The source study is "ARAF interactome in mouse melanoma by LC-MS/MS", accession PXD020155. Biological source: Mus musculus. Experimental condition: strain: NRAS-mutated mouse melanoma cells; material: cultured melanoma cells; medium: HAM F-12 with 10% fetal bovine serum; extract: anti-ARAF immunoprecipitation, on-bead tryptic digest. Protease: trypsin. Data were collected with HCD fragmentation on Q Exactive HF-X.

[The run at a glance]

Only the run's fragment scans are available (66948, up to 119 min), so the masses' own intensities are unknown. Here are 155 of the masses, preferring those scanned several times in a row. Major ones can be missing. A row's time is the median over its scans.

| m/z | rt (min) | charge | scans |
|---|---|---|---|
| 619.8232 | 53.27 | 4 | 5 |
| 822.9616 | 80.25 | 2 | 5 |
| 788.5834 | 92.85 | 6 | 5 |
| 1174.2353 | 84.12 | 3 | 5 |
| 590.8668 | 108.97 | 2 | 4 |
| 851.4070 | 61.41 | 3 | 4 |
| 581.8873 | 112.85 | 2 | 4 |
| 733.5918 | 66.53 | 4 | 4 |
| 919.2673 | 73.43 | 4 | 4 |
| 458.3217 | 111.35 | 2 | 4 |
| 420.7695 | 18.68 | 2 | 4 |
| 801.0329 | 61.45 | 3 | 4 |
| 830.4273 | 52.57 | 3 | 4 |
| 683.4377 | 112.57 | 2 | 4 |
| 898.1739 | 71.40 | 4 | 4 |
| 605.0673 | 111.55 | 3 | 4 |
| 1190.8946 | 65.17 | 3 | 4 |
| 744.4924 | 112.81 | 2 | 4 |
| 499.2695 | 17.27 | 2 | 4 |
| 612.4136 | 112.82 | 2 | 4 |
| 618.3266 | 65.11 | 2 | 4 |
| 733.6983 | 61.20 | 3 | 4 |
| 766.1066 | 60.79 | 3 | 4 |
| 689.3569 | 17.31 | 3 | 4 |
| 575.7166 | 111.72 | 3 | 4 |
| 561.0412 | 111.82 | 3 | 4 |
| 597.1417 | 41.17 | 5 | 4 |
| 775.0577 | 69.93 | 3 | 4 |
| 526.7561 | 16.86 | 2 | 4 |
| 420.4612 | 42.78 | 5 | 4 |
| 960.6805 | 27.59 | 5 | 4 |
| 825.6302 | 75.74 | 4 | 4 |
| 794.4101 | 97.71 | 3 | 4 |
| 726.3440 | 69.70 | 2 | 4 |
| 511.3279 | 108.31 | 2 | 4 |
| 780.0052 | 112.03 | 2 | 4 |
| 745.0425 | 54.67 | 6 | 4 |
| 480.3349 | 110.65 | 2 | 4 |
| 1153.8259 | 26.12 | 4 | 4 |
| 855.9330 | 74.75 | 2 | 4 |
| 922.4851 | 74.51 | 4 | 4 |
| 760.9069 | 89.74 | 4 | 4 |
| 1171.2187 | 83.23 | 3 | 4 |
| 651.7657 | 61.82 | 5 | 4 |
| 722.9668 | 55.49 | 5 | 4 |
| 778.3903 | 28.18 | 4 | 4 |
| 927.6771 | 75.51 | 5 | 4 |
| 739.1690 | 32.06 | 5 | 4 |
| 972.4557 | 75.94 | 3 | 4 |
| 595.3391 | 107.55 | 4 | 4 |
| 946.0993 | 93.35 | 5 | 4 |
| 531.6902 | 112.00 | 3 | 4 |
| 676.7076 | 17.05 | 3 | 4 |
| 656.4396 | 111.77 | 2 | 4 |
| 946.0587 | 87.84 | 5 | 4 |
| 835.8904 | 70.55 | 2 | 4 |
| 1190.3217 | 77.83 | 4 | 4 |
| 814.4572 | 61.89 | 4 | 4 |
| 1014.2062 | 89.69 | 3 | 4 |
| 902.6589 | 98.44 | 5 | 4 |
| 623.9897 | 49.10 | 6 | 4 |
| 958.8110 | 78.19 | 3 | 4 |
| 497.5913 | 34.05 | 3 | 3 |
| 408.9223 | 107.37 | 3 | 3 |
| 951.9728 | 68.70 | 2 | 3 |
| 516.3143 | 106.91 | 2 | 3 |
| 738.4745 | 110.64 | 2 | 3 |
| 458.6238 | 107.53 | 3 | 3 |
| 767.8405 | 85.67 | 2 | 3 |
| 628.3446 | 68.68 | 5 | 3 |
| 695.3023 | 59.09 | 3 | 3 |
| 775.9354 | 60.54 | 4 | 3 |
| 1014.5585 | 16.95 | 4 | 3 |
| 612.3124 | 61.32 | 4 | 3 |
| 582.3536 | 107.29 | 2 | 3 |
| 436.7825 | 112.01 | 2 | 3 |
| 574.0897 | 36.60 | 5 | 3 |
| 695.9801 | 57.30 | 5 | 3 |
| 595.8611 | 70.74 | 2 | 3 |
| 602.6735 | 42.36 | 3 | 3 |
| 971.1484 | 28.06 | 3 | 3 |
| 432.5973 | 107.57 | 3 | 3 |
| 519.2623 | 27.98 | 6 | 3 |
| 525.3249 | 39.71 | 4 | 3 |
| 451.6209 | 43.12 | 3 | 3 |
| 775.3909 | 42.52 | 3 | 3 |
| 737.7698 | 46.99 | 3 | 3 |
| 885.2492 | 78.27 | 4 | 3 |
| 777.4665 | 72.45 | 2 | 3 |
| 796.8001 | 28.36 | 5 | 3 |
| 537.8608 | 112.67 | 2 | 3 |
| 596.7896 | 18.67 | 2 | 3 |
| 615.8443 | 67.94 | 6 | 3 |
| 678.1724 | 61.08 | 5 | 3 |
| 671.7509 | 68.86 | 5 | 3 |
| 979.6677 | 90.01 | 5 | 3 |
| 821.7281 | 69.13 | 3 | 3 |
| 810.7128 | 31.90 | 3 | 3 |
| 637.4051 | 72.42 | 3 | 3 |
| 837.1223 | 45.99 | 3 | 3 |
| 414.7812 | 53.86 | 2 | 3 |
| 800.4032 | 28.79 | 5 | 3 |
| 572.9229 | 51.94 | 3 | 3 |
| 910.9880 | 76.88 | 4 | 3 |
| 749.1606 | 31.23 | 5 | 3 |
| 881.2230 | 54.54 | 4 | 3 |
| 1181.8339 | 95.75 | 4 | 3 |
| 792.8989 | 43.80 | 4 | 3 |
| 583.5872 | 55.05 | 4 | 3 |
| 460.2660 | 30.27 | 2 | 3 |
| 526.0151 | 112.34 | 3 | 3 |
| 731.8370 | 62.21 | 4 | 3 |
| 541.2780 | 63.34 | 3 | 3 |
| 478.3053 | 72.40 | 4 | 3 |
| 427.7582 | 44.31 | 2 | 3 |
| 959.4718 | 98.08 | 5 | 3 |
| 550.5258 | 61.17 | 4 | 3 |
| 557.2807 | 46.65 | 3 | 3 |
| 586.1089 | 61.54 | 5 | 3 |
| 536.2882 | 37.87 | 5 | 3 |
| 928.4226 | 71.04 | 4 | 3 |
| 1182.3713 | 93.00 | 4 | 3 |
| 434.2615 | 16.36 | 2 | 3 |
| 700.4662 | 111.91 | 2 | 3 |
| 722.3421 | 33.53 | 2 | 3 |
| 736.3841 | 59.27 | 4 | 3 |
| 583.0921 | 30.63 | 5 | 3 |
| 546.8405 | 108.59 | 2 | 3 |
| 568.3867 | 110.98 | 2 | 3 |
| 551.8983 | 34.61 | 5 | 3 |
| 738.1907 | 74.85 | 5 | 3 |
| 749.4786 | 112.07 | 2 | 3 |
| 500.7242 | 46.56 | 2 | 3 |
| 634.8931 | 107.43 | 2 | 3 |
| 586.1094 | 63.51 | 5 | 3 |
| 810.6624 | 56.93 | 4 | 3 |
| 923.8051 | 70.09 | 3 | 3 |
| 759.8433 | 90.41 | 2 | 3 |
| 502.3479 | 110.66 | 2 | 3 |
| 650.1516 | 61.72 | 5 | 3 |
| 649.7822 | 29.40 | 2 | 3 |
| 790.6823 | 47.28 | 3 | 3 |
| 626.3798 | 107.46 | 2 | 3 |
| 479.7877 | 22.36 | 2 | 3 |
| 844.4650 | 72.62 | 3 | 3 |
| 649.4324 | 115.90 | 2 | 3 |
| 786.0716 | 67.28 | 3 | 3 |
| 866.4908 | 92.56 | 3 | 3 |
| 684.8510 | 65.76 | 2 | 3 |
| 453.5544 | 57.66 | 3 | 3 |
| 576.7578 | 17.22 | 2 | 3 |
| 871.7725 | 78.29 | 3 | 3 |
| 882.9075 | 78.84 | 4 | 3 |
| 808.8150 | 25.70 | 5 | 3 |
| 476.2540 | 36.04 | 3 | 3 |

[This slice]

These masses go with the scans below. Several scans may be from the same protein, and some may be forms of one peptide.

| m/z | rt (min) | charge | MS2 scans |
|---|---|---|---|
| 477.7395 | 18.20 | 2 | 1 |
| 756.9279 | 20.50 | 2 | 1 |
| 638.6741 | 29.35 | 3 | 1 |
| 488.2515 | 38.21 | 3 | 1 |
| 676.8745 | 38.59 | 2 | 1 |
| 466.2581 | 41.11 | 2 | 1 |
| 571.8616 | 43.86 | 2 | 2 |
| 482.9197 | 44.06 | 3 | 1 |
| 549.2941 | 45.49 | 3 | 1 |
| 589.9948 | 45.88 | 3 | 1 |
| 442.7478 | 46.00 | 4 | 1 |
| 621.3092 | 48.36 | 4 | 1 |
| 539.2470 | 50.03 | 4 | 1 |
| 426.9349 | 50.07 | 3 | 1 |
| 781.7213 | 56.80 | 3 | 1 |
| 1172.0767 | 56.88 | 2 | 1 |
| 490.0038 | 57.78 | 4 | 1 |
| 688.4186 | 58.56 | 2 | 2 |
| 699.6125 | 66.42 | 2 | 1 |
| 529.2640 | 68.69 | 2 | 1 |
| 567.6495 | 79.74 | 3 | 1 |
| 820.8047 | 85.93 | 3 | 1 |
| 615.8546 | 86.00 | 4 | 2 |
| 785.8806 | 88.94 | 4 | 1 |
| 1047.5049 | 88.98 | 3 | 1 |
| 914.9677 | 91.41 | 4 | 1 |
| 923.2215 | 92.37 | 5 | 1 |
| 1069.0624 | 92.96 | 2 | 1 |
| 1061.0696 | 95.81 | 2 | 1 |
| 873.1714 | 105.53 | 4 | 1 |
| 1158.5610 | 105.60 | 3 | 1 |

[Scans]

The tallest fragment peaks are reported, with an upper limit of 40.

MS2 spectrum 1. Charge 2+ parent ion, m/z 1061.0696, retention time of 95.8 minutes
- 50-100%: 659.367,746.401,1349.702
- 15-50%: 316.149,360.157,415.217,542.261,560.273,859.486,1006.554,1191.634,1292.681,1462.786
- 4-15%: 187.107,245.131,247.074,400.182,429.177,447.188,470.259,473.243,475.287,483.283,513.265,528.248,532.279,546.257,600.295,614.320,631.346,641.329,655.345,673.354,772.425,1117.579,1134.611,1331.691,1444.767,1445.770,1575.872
Peak identities: y4 (475.287); y6 (659.367); y7 (746.401); y8 (859.486); y9 (1006.554); y10 (1134.611); y11 (1191.634); y12 (1292.681); y13 (1349.702); y15 (1575.872); b2 (187.107); b4 (415.217); b5 (546.257); b7 (772.425); y10-NH3 (1117.579); y13-H2O (1331.691); y14-NH3 (1445.770); b5-H2O (528.248); b6-H2O (641.329); int ML (245.131); int DM (247.074); int SLD (316.149); int LDM (360.157); int PSSQ (400.182); int SLDM (447.188); int LDML (473.243); int PSSQI (513.265)
Possible identities:
1. VSLDMLLGTGQFLSPSSQIK - confident, 99%
Source protein: BC005685 protein (BC005685, Q99J11)

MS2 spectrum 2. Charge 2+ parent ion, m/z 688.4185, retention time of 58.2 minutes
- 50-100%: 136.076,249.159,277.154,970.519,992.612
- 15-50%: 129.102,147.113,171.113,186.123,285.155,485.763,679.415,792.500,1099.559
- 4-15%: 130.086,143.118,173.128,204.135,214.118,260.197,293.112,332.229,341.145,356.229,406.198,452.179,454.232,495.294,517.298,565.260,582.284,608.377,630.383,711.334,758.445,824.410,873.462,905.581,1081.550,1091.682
Peak identities: y1 (147.113); y2 (204.135); y3 (332.229); y4 (495.294); y5 (608.377); y6 (679.415); y7 (792.500); y8 (905.581); y9 (992.612); y10 (1091.682); b2 (171.113); b3 (285.155); y1-H2O (129.102); y1-NH3 (130.086); y2-H2O (186.123); b5-NH3 (454.232); a2 (143.118); int NV (214.118); Imm-Y (136.076)
Possible identities:
1. VANVSLLALYKGK - confident, 99%
Source protein: Small ribosomal subunit protein uS12 (Rps23, P62267)
Another precursor seems to contribute: LYEPDQLQELK (2+, m/z 688.36): y2 (260.197); b2 (277.154); b3 (406.198); y4 (517.298); y5 (630.383); y6 (758.445); y7 (873.462); y8 (970.519); y9 (1099.559)

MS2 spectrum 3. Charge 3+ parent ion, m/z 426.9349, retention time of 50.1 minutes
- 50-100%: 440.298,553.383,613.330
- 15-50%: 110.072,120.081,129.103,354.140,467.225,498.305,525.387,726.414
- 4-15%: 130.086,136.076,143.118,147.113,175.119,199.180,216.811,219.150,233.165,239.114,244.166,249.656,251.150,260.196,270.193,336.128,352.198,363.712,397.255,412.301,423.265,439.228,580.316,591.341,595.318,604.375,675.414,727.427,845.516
Peak identities: y1 (147.113); y2 (260.196); y3 (397.255); y4 (498.305); y4^2 (249.656); y5 (613.330); y6 (726.414); y6^2 (363.712); b2 (270.193); b4 (440.298); b5 (553.383); y1-H2O (129.103); y1-NH3 (130.086); y5-H2O (595.318); a4 (412.301); a5 (525.387); int TH (239.114); int HL (251.150); int DTH-H2O (336.128); int THL (352.198); int DTH (354.140); int LDTH (467.225); Imm-H (110.072)
Possible identities:
1. RILGLLDTHLK - confident, 99%
Source protein: Elongation factor 1-gamma (Eef1g, Q9D8N0)

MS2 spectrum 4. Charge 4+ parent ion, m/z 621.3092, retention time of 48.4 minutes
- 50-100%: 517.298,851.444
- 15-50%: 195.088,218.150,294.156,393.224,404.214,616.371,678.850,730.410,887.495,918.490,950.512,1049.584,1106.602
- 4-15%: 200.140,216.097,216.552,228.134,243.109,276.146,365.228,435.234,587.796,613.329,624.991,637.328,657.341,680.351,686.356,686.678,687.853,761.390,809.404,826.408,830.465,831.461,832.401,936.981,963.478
Peak identities: y7 (832.401); b10^2 (587.796); b11^2 (637.328); b12^2 (687.853); b13^2 (761.390); b12-H2O^2 (678.850)
Possible identities:
1. TTNRHRGFGFVTFENEDVVEK - probable, 90%
Source protein: RNA-binding protein Musashi homolog 2 (Msi2, Q920Q6)

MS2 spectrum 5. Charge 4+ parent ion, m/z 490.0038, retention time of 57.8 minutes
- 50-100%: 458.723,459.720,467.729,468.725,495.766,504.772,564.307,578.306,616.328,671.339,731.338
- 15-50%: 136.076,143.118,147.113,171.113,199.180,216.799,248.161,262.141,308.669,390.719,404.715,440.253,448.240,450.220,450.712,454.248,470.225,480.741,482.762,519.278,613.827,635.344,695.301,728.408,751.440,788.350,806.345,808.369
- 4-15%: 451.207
Peak identities: y1 (147.113); y2 (262.141); y4 (448.240); y5 (519.278); y6 (616.328); y6^2 (308.669); b7^2 (404.715); b8^2 (454.248); b9^2 (504.772); b10^2 (578.306); b11^2 (613.827); b12^2 (671.339); b9-H2O^2 (495.766); int PASVD (470.225)
Possible identities:
1. RSRGFGFVTFADPASVDK - confident, 99%
Source protein: RNA-binding protein Musashi homolog 2 (Msi2, Q920Q6)

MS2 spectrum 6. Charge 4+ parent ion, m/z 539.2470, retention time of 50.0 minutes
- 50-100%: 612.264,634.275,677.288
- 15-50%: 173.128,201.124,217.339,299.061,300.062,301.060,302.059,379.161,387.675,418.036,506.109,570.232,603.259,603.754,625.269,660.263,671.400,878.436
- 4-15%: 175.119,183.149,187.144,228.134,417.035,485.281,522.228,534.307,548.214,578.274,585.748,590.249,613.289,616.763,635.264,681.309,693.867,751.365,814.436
Peak identities: y5 (578.274); y10^2 (585.748); y11^2 (634.275); b6 (677.288); b7^2 (387.675); b12^2 (681.309); y11-H2O^2 (625.269); b6-NH3 (660.263); b7-NH3^2 (379.161)
Possible identities:
1. FDKDGNPLPPLETNTENSK and a calcium ion in place of two protons (+37.947 Da), position not fixed by the fragments - possible, 40%
2. something unlisted - possible, 60%
Source protein: BC005685 protein (BC005685, Q99J11), if the peptide is right

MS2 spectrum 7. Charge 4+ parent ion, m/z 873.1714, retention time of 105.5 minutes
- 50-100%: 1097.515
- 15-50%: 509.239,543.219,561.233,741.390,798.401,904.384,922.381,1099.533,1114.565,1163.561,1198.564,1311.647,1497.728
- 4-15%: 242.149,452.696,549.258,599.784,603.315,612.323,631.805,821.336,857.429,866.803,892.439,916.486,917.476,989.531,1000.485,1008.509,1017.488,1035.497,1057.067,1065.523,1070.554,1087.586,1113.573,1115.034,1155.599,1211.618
Peak identities: y5 (612.323); y6 (798.401); y9 (1097.515); y9^2 (549.258); y10 (1198.564); y10^2 (599.784); y11 (1311.647); y12 (1497.728); y15^2 (892.439); b6 (561.233); b8 (821.336); b10 (1035.497); b11 (1163.561); b6-H2O (543.219); b9-H2O (904.384); b10-H2O (1017.488); int LQ (242.149); int PYTLQ (603.315)
Possible identities:
1. TM[+15.9949]GPSAPYTLQVVDMVASQWLTPSDWHQTAR - probable, 90%
Source protein: BC005685 protein (BC005685, Q99J11)

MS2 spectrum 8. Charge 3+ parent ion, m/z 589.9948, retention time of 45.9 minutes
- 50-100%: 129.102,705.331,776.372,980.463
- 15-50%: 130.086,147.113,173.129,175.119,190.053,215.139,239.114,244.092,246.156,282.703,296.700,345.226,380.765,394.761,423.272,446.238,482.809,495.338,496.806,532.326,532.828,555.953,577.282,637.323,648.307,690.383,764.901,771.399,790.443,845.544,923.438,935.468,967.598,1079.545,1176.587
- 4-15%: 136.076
Peak identities: y1 (175.119); y2 (246.156); y4 (446.238); y5 (577.282); y6 (648.307); y7 (705.331); y8 (776.372); y9 (923.438); y10 (980.463); y11 (1079.545); y12 (1176.587); y13^2 (637.323); b4 (495.338); b5^2 (296.700); b6^2 (345.226); b7^2 (394.761); b8 (845.544); b8^2 (423.272); b9^2 (496.806); b10^2 (532.326)
Possible identities:
1. RKPLPPVGFAGAMAEAR - confident, 99%
Source protein: BC005685 protein (BC005685, Q99J11)

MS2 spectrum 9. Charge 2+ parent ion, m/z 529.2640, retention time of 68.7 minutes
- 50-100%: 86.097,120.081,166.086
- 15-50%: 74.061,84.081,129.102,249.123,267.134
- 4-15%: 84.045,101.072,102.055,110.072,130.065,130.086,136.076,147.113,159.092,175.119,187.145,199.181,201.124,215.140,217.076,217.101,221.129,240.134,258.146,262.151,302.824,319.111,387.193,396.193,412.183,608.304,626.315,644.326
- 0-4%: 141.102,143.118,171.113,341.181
Peak identities: y1 (166.086); y2 (267.134); b2 (258.146); b6 (644.326); y2-H2O (249.123); y3-H2O (396.193); b2-H2O (240.134); b4-H2O (412.183); b6-H2O (626.315); b7-H2O^2 (387.193); a1 (102.055); int LT-CO (187.145); int LT (215.140); Imm-T (74.061); Imm-E-H2O (84.045); Imm-K-NH3 (84.081); Imm-L/I (86.097); Imm-F (120.081)
Possible identities:
1. EKGDLTFTF - confident, 98%
Source protein: BC005685 protein (BC005685, Q99J11)

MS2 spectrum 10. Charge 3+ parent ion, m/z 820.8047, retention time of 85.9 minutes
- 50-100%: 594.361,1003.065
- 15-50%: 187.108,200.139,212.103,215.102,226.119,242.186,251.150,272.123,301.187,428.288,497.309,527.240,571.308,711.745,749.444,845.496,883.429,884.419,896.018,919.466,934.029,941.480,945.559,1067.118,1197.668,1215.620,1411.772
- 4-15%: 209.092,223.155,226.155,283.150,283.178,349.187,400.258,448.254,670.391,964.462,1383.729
Peak identities: y4 (400.258); y5 (497.309); y6 (594.361); y16^2 (845.496); y17^2 (896.018); y18^2 (945.559); y19^2 (1003.065); y20^2 (1067.118); y20^3 (711.745); y21^3 (749.444); b2 (215.102); b5 (571.308); b17^2 (934.029); a2 (187.108); int LK (242.186); int PPPG (349.187); int PPPGV (448.254)
Possible identities:
1. DVLKDVTTNAVLAWRAIPPPGVK - probable, 90%
Source protein: BC005685 protein (BC005685, Q99J11)

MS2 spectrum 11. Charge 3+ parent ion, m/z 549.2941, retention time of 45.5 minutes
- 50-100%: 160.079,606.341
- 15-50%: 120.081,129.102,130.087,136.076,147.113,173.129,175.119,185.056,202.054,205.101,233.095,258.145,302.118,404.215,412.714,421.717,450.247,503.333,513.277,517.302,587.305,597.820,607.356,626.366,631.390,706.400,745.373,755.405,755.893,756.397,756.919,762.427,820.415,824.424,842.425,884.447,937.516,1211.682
Peak identities: y1 (147.113); y4 (503.333); y5 (631.390); y6 (762.427); b4 (513.277); b5 (626.366); b6 (755.405); b7 (884.447); y1-H2O (129.102); y1-NH3 (130.087)
Possible identities:
1. NRELLEEMQSLRK - confident, 99%
Source protein: Serine/threonine-protein kinase MRCK beta (Cdc42bpb, Q7TT50)

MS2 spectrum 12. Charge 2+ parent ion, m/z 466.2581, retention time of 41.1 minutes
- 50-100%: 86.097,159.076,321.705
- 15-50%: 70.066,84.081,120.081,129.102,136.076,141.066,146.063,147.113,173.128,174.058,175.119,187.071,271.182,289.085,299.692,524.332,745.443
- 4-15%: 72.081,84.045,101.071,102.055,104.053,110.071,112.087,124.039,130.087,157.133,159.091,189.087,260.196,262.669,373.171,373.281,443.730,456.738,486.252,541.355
Peak identities: y1 (147.113); y2 (260.196); y3 (373.281); y7 (745.443); b2 (187.071); y1-H2O (129.102); y1-NH3 (130.087); a2 (159.076); int GSDI (373.171); Imm-E-H2O (84.045); Imm-K-NH3 (84.081); Imm-L/I (86.097); Imm-E (102.055)
Possible identities:
1. GEGSDILIK - confident, 99%
Source protein: BC005685 protein (BC005685, Q99J11)

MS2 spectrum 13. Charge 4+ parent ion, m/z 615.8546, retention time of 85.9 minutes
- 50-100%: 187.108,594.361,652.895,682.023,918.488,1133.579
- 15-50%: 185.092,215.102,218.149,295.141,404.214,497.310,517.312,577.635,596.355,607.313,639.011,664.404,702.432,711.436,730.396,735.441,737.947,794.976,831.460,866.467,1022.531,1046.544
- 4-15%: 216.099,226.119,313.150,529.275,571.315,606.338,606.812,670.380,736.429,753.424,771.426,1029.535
Same neutral mass as scan 10, at another charge and at about the same time. Shared peaks include scan 10's b2, b5, y5 and y6.
Peak identities: y5 (497.310); y6 (594.361); y11^2 (596.355); y12^2 (652.895); y13^2 (702.432); y14^2 (737.947); y15^2 (794.976); b2 (215.102); b5 (571.315); b6 (670.380); b7 (771.426); b10^2 (529.275); b7-H2O (753.424); a2 (187.108); int TN (216.099)
Possible identities:
1. DVLKDVTTNAVLAWRAIPPPGVK - confident, 99%
Source protein: BC005685 protein (BC005685, Q99J11)

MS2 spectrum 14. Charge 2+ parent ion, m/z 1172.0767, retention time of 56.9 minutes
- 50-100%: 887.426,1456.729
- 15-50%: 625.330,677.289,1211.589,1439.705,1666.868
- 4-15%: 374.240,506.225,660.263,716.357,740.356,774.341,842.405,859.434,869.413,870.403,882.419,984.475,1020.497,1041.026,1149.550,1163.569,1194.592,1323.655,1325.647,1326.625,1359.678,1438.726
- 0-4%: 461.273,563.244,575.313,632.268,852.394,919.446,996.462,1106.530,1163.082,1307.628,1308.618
Peak identities: y3 (374.240); y4 (461.273); y5 (575.313); y8 (919.446); y9 (1020.497); y12 (1359.678); y13 (1456.729); y15 (1666.868); y19^2 (1041.026); b4 (506.225); b5 (563.244); b6 (677.289); b7 (774.341); b8 (887.426); b9 (984.475); b12 (1323.655); b20^2 (1106.530); y13-H2O (1438.726); y13-NH3 (1439.705); b6-NH3 (660.263); b8-H2O (869.413); b8-NH3 (870.403); a8 (859.434); precursor-H2O^2 (1163.082); precursor-NH3^2 (1163.569)
Possible identities:
1. FDKDGNPLPPLETNTENSKNL - confident, 99%
Source protein: BC005685 protein (BC005685, Q99J11)

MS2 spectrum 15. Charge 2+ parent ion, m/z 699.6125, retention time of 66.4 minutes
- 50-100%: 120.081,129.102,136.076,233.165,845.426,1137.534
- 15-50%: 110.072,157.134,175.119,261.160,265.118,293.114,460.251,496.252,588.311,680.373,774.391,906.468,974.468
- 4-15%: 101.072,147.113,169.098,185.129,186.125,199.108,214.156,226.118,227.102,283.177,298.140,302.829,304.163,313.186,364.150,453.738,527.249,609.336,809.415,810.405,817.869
Peak identities: no ion series assigned
Possible identities: none found

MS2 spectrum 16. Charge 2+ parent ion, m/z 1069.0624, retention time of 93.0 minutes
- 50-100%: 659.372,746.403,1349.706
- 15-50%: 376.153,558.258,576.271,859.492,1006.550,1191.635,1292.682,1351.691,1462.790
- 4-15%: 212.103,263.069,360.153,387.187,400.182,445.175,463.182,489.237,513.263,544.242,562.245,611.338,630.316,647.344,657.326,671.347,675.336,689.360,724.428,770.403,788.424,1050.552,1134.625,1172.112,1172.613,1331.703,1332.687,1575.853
Compared with scan 1, this peptide measures about 15.99 Da heavier. Recurring here: that scan's y6, y7, y8, y9, y10, y11, y12 and y13. Moved by the same mass: scan 1's b7 to 788.424.
Peak identities: y6 (659.372); y7 (746.403); y8 (859.492); y9 (1006.550); y10 (1134.625); y11 (1191.635); y12 (1292.682); y13 (1349.706); y14 (1462.790); b6 (675.336); b7 (788.424); y13-H2O (1331.703); y13-NH3 (1332.687); b5-H2O (544.242); b6-CH4SO (611.338); b6-H2O (657.326); b7-CH4SO (724.428); b7-H2O (770.403); a6 (647.344); int DM[+15.9949] (263.069); int LDM[+15.9949] (376.153); int PSSQ (400.182); int SLDM[+15.9949] (463.182); int LDM[+15.9949]L (489.237); int PSSQI (513.263)
Possible identities:
1. VSLDM[+15.9949]LLGTGQFLSPSSQIK - confident, 99%
Source protein: BC005685 protein (BC005685, Q99J11)

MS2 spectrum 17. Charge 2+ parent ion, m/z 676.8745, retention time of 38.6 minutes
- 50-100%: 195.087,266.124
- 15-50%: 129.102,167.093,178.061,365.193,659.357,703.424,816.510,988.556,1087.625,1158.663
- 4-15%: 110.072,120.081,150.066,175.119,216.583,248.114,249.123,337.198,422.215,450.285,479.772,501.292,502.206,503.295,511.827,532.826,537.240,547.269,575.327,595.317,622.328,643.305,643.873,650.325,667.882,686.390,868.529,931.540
Peak identities: y3 (450.285); y6 (703.424); y7 (816.510); y8 (931.540); y9 (988.556); y10 (1087.625); y11 (1158.663); b2 (195.087); b3 (266.124); b4 (365.193); b5 (422.215); b6 (537.240); b7 (650.325); y1-H2O (129.102); b3-H2O (248.114); a2 (167.093); a4 (337.198); a7 (622.328); Imm-H (110.072); Imm-F (120.081)
Possible identities:
1. GHAVGDIPGVRFK - confident, 99%
Source protein: Small ribosomal subunit protein uS12 (Rps23, P62267)

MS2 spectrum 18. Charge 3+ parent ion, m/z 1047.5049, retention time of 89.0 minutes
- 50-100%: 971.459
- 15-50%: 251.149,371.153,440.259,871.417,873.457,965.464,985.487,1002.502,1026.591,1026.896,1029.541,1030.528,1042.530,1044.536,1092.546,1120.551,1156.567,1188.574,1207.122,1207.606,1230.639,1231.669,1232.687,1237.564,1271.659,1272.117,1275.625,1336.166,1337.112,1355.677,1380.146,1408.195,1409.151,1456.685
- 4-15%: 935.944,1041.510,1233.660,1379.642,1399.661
Peak identities: y4 (440.259); y8 (873.457); y9 (1002.502); y10 (1188.574); y11 (1275.625); y15^2 (935.944); y16^2 (985.487); y18^2 (1092.546); y19^2 (1156.567); y20^2 (1207.122); y22^2 (1336.166); y23^2 (1379.642); y24^2 (1408.195); y25^2 (1456.685); y25^3 (971.459); y24-NH3^2 (1399.661); precursor-H2O^3 (1041.510); int PGSE (371.153); y23^2 13C (1380.146)
Possible identities:
1. LDPGSEETQTLVREYFSWEGTFQHVGK - confident, 99%
Source protein: Elongation factor 1-gamma (Eef1g, Q9D8N0)

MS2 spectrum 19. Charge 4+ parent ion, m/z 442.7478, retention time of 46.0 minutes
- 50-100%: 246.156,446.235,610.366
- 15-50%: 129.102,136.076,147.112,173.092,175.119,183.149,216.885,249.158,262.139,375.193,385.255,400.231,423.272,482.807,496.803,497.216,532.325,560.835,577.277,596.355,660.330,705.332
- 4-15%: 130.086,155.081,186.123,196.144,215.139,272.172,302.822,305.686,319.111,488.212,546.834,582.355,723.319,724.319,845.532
The same neutral mass as scan 8, at another charge and at about the same time. The peaks in common include scan 8's b8^2, b9^2, b10^2, y1, y2, y4, y5 and y7.
Peak identities: y1 (175.119); y2 (246.156); y3 (375.193); y4 (446.235); y5 (577.277); y7 (705.332); b8 (845.532); b8^2 (423.272); b9^2 (496.803); b10^2 (532.325); b11^2 (560.835); b12^2 (596.355)
Possible identities:
1. RKPLPPVGFAGAMAEAR - confident, 99%
Source protein: BC005685 protein (BC005685, Q99J11)

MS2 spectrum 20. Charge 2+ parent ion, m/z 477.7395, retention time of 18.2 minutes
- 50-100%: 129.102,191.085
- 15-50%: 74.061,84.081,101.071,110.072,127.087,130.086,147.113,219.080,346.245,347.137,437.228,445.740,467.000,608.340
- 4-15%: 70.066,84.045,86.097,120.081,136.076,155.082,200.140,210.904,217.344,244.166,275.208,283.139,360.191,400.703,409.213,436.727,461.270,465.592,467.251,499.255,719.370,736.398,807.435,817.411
Peak identities: y1 (147.113); y2 (275.208); y3 (346.245); y4 (461.270); y5 (608.340); y6 (736.398); y7 (807.435); b2 (219.080); b3 (347.137); y1-H2O (129.102); y1-NH3 (130.086); y6-NH3 (719.370); y6-NH3^2 (360.191); b2-CH4SO (155.082); b3-CH4SO (283.139); a2 (191.085); precursor-CH4SO^2 (445.740); Imm-Q-NH3 (84.045); Imm-K-NH3 (84.081); Imm-Q (101.071); Imm-F (120.081)
Possible identities:
1. M[+15.9949]AQFDAKK - confident, 99%
Source protein: Elongation factor 1-gamma (Eef1g, Q9D8N0)

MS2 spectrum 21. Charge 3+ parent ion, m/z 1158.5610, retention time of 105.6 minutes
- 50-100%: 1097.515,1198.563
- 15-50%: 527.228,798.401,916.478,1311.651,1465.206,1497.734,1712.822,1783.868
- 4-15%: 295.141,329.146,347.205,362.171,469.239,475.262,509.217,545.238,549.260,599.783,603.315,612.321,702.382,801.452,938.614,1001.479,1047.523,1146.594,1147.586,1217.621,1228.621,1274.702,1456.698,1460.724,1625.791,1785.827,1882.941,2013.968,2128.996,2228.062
Against scan 7, this peptide measures about 16.00 Da lighter. Shared peaks include that scan's y5, y6, y9, y9^2, y10, y10^2, y11 and y12. Moved by the same mass: scan 7's b6 to 545.238.
Peak identities: y3 (347.205); y4 (475.262); y5 (612.321); y6 (798.401); y9 (1097.515); y9^2 (549.260); y10 (1198.563); y10^2 (599.783); y11 (1311.651); y12 (1497.734); y13 (1625.791); y14 (1712.822); y15 (1783.868); y16 (1882.941); y17 (2013.968); y18 (2128.996); y19 (2228.062); y25^2 (1465.206); b6 (545.238); b14 (1460.724); y25-NH3^2 (1456.698); b6-H2O (527.228); b10-H2O (1001.479); b12-H2O (1228.621); int PYT (362.171); int PYTLQ (603.315); int PYTLQV (702.382)
Possible identities:
1. TMGPSAPYTLQVVDMVASQWLTPSDWHQTAR - confident, 99%
Source protein: BC005685 protein (BC005685, Q99J11)

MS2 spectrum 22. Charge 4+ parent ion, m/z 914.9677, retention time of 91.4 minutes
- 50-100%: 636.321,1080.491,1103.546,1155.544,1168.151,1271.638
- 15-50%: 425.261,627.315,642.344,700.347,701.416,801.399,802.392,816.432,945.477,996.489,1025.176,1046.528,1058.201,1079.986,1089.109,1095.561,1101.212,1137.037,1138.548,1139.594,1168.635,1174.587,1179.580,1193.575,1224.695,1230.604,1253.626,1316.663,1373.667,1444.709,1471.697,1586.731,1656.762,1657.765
Peak identities: y6 (700.347); y7 (801.399); y12 (1316.663); y13 (1373.667); y14 (1444.709); y19^2 (996.489); y28^3 (1025.176); y29^3 (1058.201); y30^3 (1101.212)
Possible identities:
1. GGLQEVAEQLELERIGPQHQAGSDSLLTGMAFFK - probable, 90%
Source protein: CCR4-NOT transcription complex subunit 7 (Cnot7, Q60809)

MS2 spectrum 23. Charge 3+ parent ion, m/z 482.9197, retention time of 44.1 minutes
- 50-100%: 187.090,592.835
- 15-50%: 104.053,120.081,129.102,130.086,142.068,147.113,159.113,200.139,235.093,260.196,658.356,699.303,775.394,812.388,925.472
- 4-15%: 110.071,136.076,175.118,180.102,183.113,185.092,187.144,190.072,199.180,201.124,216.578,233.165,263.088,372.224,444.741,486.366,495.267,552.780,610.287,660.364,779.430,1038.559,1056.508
Peak identities: y1 (147.113); y2 (260.196); y3^2 (187.144); y4 (486.366); y11^2 (592.835); y12^2 (658.356); b2 (263.088); y1-H2O (129.102); y1-NH3 (130.086); a2 (235.093); Imm-M (104.053)
Possible identities:
1. MMPRGEGSDILIK - confident, 99%
Source protein: BC005685 protein (BC005685, Q99J11)

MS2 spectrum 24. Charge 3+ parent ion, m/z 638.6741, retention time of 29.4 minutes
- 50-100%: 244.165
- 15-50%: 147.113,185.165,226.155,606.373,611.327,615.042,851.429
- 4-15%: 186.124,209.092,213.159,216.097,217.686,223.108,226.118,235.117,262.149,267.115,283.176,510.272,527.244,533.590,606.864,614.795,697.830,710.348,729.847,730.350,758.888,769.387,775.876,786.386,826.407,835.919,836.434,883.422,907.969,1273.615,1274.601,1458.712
Peak identities: y1 (147.113); y2 (244.165); y13^2 (758.888); y15^2 (851.429); y16^2 (907.969); b2 (213.159); b15^2 (835.919); y2-H2O (226.155); a2 (185.165); int QP (226.118); int PH (235.117)
Possible identities:
1. VLGQPHHELDSKTIDPK - probable, 90%
Source protein: RNA-binding protein Musashi homolog 2 (Msi2, Q920Q6)

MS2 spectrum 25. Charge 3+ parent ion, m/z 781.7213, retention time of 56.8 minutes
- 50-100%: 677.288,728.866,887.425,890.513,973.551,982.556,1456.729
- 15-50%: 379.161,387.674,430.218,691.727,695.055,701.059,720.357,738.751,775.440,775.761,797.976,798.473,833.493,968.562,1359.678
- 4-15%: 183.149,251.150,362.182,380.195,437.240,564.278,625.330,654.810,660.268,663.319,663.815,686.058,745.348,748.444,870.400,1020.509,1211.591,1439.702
The same neutral mass as scan 14, in a different charge state and at about the same time. Shared peaks include that scan's b6, b8, y12 and y13.
Peak identities: y12 (1359.678); y13 (1456.729); y13^2 (728.866); b6 (677.288); b7^2 (387.674); b8 (887.425); y13-NH3 (1439.702); y13-NH3^2 (720.357); b6-NH3 (660.268); b7-NH3^2 (379.161); b8-NH3 (870.400); int PPLE (437.240)
Possible identities:
1. FDKDGNPLPPLETNTENSKNL - probable, 90%
Source protein: BC005685 protein (BC005685, Q99J11)

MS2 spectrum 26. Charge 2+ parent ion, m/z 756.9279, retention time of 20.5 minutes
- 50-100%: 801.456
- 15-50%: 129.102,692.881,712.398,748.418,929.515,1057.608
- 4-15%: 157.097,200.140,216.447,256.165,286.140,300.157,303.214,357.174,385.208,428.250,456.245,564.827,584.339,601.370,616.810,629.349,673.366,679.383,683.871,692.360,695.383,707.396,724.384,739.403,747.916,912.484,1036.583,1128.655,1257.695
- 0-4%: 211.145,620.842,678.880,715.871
Peak identities: y2 (303.214); y7 (801.456); y8 (929.515); y9 (1057.608); y10 (1128.655); y10^2 (564.827); y11 (1257.695); y11^2 (629.349); y12^2 (678.880); y13^2 (707.396); b2 (157.097); b3 (256.165); b4 (385.208); b5 (456.245); b6 (584.339); b7 (712.398); b13^2 (683.871); y8-NH3 (912.484); y11-NH3^2 (620.842); a2 (129.102); a5 (428.250); precursor-H2O^2 (747.916); precursor-NH3^2 (748.418); int AK (200.140); int GVE (286.140); int VEA (300.157); int GVEA (357.174); y12^2 13C (679.383)
Possible identities:
1. VGVEAKQP[+15.9949]NSAIRK - likely, 70%
2. something unlisted - unlikely, 30%
Source protein: Small ribosomal subunit protein uS12 (Rps23, P62267), if the peptide is right

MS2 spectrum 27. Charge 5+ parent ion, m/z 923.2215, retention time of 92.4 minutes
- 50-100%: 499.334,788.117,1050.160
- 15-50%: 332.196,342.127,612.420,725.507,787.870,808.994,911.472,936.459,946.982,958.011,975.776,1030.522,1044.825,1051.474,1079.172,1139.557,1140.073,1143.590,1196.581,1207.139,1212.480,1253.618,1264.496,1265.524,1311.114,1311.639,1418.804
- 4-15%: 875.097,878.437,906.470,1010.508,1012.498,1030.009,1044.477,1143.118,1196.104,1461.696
Peak identities: y4 (499.334); y5 (612.420); y6 (725.507); y17^2 (1010.508); y19^2 (1139.557); y20^2 (1196.104); y21^2 (1253.618); y22^2 (1311.114); y23^3 (936.459); y24^2 (1461.696); y26^3 (1050.160); y27^3 (1079.172); b3 (332.196); b11 (1264.496); int PED (342.127)
Possible identities:
1. AFLATDWNDDDLSPEDWDDLEEQAAHYHDDDELILPVKR - probable, 90%
Source protein: BC005685 protein (BC005685, Q99J11)

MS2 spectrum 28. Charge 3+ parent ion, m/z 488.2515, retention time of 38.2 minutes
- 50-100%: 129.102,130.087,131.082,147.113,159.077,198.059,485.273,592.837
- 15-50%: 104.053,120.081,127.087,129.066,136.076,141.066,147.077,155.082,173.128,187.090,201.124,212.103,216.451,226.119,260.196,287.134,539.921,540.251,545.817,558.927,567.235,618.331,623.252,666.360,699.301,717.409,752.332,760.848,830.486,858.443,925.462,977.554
Compared with scan 23, the neutral mass is about 16.00 Da heavier. Recurring here: that scan's y1, y2 and y11^2. Shifted by that mass, divided by the ion's charge: scan 23's y12^2 to 666.360.
Peak identities: y1 (147.113); y2 (260.196); y11^2 (592.837); y12^2 (666.360); y1-H2O (129.102); y1-NH3 (130.087); Imm-M (104.053)
Possible identities:
1. MM[+15.9949]PRGEGSDILIK - likely, 70%
2. M[+15.9949]MPRGEGSDILIK - unlikely, 20%
Source protein: BC005685 protein (BC005685, Q99J11)

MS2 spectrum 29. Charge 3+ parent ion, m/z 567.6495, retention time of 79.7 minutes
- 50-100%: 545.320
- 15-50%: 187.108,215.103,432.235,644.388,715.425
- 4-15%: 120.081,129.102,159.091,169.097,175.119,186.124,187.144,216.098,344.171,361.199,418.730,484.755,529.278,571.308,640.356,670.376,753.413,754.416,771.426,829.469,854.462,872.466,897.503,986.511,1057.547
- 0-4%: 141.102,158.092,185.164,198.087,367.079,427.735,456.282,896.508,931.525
Against scan 13, the neutral mass is about 759.46 Da lighter. The peaks in common include scan 13's b2, b5, b6, b7 and b10^2.
Peak identities: y1 (175.119); y2 (361.199); y3 (432.235); y4 (545.320); y5 (644.388); y6 (715.425); y7 (829.469); b2 (215.103); b4 (456.282); b5 (571.308); b6 (670.376); b7 (771.426); b8 (872.466); b9 (986.511); b10 (1057.547); b10^2 (529.278); y1-NH3 (158.092); y2-NH3 (344.171); b7-H2O (753.413); b8-H2O (854.462); b8-H2O^2 (427.735); b9-H2O^2 (484.755); a2 (187.108); int TN-H2O (198.087); int TN (216.098); Imm-W (159.091)
Possible identities:
1. DVLKDVTTNAVLAWR - confident, 99%
Source protein: BC005685 protein (BC005685, Q99J11)

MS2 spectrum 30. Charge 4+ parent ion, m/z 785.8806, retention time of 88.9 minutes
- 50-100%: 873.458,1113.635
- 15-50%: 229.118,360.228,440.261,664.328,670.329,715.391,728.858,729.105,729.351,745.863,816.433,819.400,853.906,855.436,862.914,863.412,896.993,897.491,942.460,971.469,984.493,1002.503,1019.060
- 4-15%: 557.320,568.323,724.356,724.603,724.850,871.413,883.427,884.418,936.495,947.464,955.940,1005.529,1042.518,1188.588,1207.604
Same neutral mass as scan 18, at another charge and at about the same time. Shared peaks include scan 18's y4, y8, y9, y10 and y25^3.
Peak identities: y4 (440.261); y5 (568.323); y6 (715.391); y7 (816.433); y8 (873.458); y9 (1002.503); y10 (1188.588); y25^3 (971.469); y25^4 (728.858); b2 (229.118); y8-H2O (855.436); y9-H2O (984.493); y25^4 13C (729.105); y25^4 13C2 (729.351)
Possible identities:
1. LDPGSEETQTLVREYFSWEGTFQHVGK - probable, 90%
Source protein: Elongation factor 1-gamma (Eef1g, Q9D8N0)

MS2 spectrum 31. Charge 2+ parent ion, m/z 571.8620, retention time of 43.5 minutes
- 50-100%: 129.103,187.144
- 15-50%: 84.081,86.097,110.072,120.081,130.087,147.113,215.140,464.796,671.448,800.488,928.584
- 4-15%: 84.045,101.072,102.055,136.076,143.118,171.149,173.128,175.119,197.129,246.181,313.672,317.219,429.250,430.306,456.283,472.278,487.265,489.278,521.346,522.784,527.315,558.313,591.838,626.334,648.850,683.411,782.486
Peak identities: y1 (147.113); y2 (246.181); y3 (317.219); y4 (430.306); y6 (671.448); y7 (800.488); y8 (928.584); y8^2 (464.796); b2 (215.140); b4 (472.278); y1-H2O (129.103); y1-NH3 (130.087); y7-H2O (782.486); y8-NH3^2 (456.283); b2-H2O (197.129); a2 (187.144); Imm-E-H2O (84.045); Imm-K-NH3 (84.081); Imm-L/I (86.097); Imm-Q (101.072); Imm-E (102.055)
Possible identities:
1. TLKELQLAVK - confident, 99%
Source protein: BC005685 protein (BC005685, Q99J11)

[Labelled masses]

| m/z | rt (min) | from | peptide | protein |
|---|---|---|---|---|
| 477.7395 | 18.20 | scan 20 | M[+15.9949]AQFDAKK | Eef1g |
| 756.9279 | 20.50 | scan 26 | VGVEAKQP[+15.9949]NSAIRK (uncertain) | Rps23, if the peptide is right |
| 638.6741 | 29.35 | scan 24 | VLGQPHHELDSKTIDPK | Msi2 |
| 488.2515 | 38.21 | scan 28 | MM[+15.9949]PRGEGSDILIK (site uncertain) | BC005685 protein (Q99J11) |
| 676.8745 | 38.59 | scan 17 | GHAVGDIPGVRFK | Rps23 |
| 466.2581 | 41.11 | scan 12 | GEGSDILIK | BC005685 protein (Q99J11) |
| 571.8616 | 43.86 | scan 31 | TLKELQLAVK | BC005685 protein (Q99J11) |
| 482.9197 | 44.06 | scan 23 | MMPRGEGSDILIK | BC005685 protein (Q99J11) |
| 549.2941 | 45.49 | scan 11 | NRELLEEMQSLRK | Cdc42bpb |
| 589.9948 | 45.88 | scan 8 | RKPLPPVGFAGAMAEAR | BC005685 protein (Q99J11) |
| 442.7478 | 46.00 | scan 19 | RKPLPPVGFAGAMAEAR | BC005685 protein (Q99J11) |
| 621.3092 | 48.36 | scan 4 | TTNRHRGFGFVTFENEDVVEK | Msi2 |
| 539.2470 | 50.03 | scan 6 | FDKDGNPLPPLETNTENSK with a calcium ion in place of two protons (+37.947 Da) (unlocalised) (only a guess) | BC005685 protein (Q99J11), if the peptide is right |
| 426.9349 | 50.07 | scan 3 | RILGLLDTHLK | Eef1g |
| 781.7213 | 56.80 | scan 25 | FDKDGNPLPPLETNTENSKNL | BC005685 protein (Q99J11) |
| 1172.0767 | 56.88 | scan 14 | FDKDGNPLPPLETNTENSKNL | BC005685 protein (Q99J11) |
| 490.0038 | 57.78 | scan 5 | RSRGFGFVTFADPASVDK | Msi2 |
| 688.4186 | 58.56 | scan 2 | VANVSLLALYKGK | Rps23 |
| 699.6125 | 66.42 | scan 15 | no label | - |
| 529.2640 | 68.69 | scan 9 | EKGDLTFTF | BC005685 protein (Q99J11) |
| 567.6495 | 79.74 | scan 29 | DVLKDVTTNAVLAWR | BC005685 protein (Q99J11) |
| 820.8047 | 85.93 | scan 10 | DVLKDVTTNAVLAWRAIPPPGVK | BC005685 protein (Q99J11) |
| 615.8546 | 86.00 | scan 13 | DVLKDVTTNAVLAWRAIPPPGVK | BC005685 protein (Q99J11) |
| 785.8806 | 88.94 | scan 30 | LDPGSEETQTLVREYFSWEGTFQHVGK | Eef1g |
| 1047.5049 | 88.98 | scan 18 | LDPGSEETQTLVREYFSWEGTFQHVGK | Eef1g |
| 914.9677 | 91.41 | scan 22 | GGLQEVAEQLELERIGPQHQAGSDSLLTGMAFFK | Cnot7 |
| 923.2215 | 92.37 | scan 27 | AFLATDWNDDDLSPEDWDDLEEQAAHYHDDDELILPVKR | BC005685 protein (Q99J11) |
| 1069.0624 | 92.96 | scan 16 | VSLDM[+15.9949]LLGTGQFLSPSSQIK | BC005685 protein (Q99J11) |
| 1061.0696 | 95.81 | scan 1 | VSLDMLLGTGQFLSPSSQIK | BC005685 protein (Q99J11) |
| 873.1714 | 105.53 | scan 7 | TM[+15.9949]GPSAPYTLQVVDMVASQWLTPSDWHQTAR | BC005685 protein (Q99J11) |
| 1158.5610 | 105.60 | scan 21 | TMGPSAPYTLQVVDMVASQWLTPSDWHQTAR | BC005685 protein (Q99J11) |

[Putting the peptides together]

- Scans 1, 7, 8, 9, 10, 12, 13, 14, 16, 19, 21, 23, 25, 27, 28, 29 and 31: 11 peptides of BC005685 protein (BC005685, Q99J11). These scans cover residues 7-45, 57-82, 105-145, 179-198, 202-224, 253-265 and 384-404 of its 404 residues. Scan 6 may belong here too.
- Scans 2 and 17: 2 peptides of Small ribosomal subunit protein uS12 (Rps23, P62267). These scans cover residues 109-121 and 125-137 of its 143 residues. Scan 26 may belong here too.
- Scans 3, 18, 20 and 30: 3 peptides of Elongation factor 1-gamma (Eef1g, Q9D8N0). These scans cover residues 137-147, 213-220 and 402-428 of its 437 residues.
- Scans 4, 5 and 24: 3 peptides of RNA-binding protein Musashi homolog 2 (Msi2, Q920Q6). These scans cover residues 60-94 and 146-166 of its 346 residues.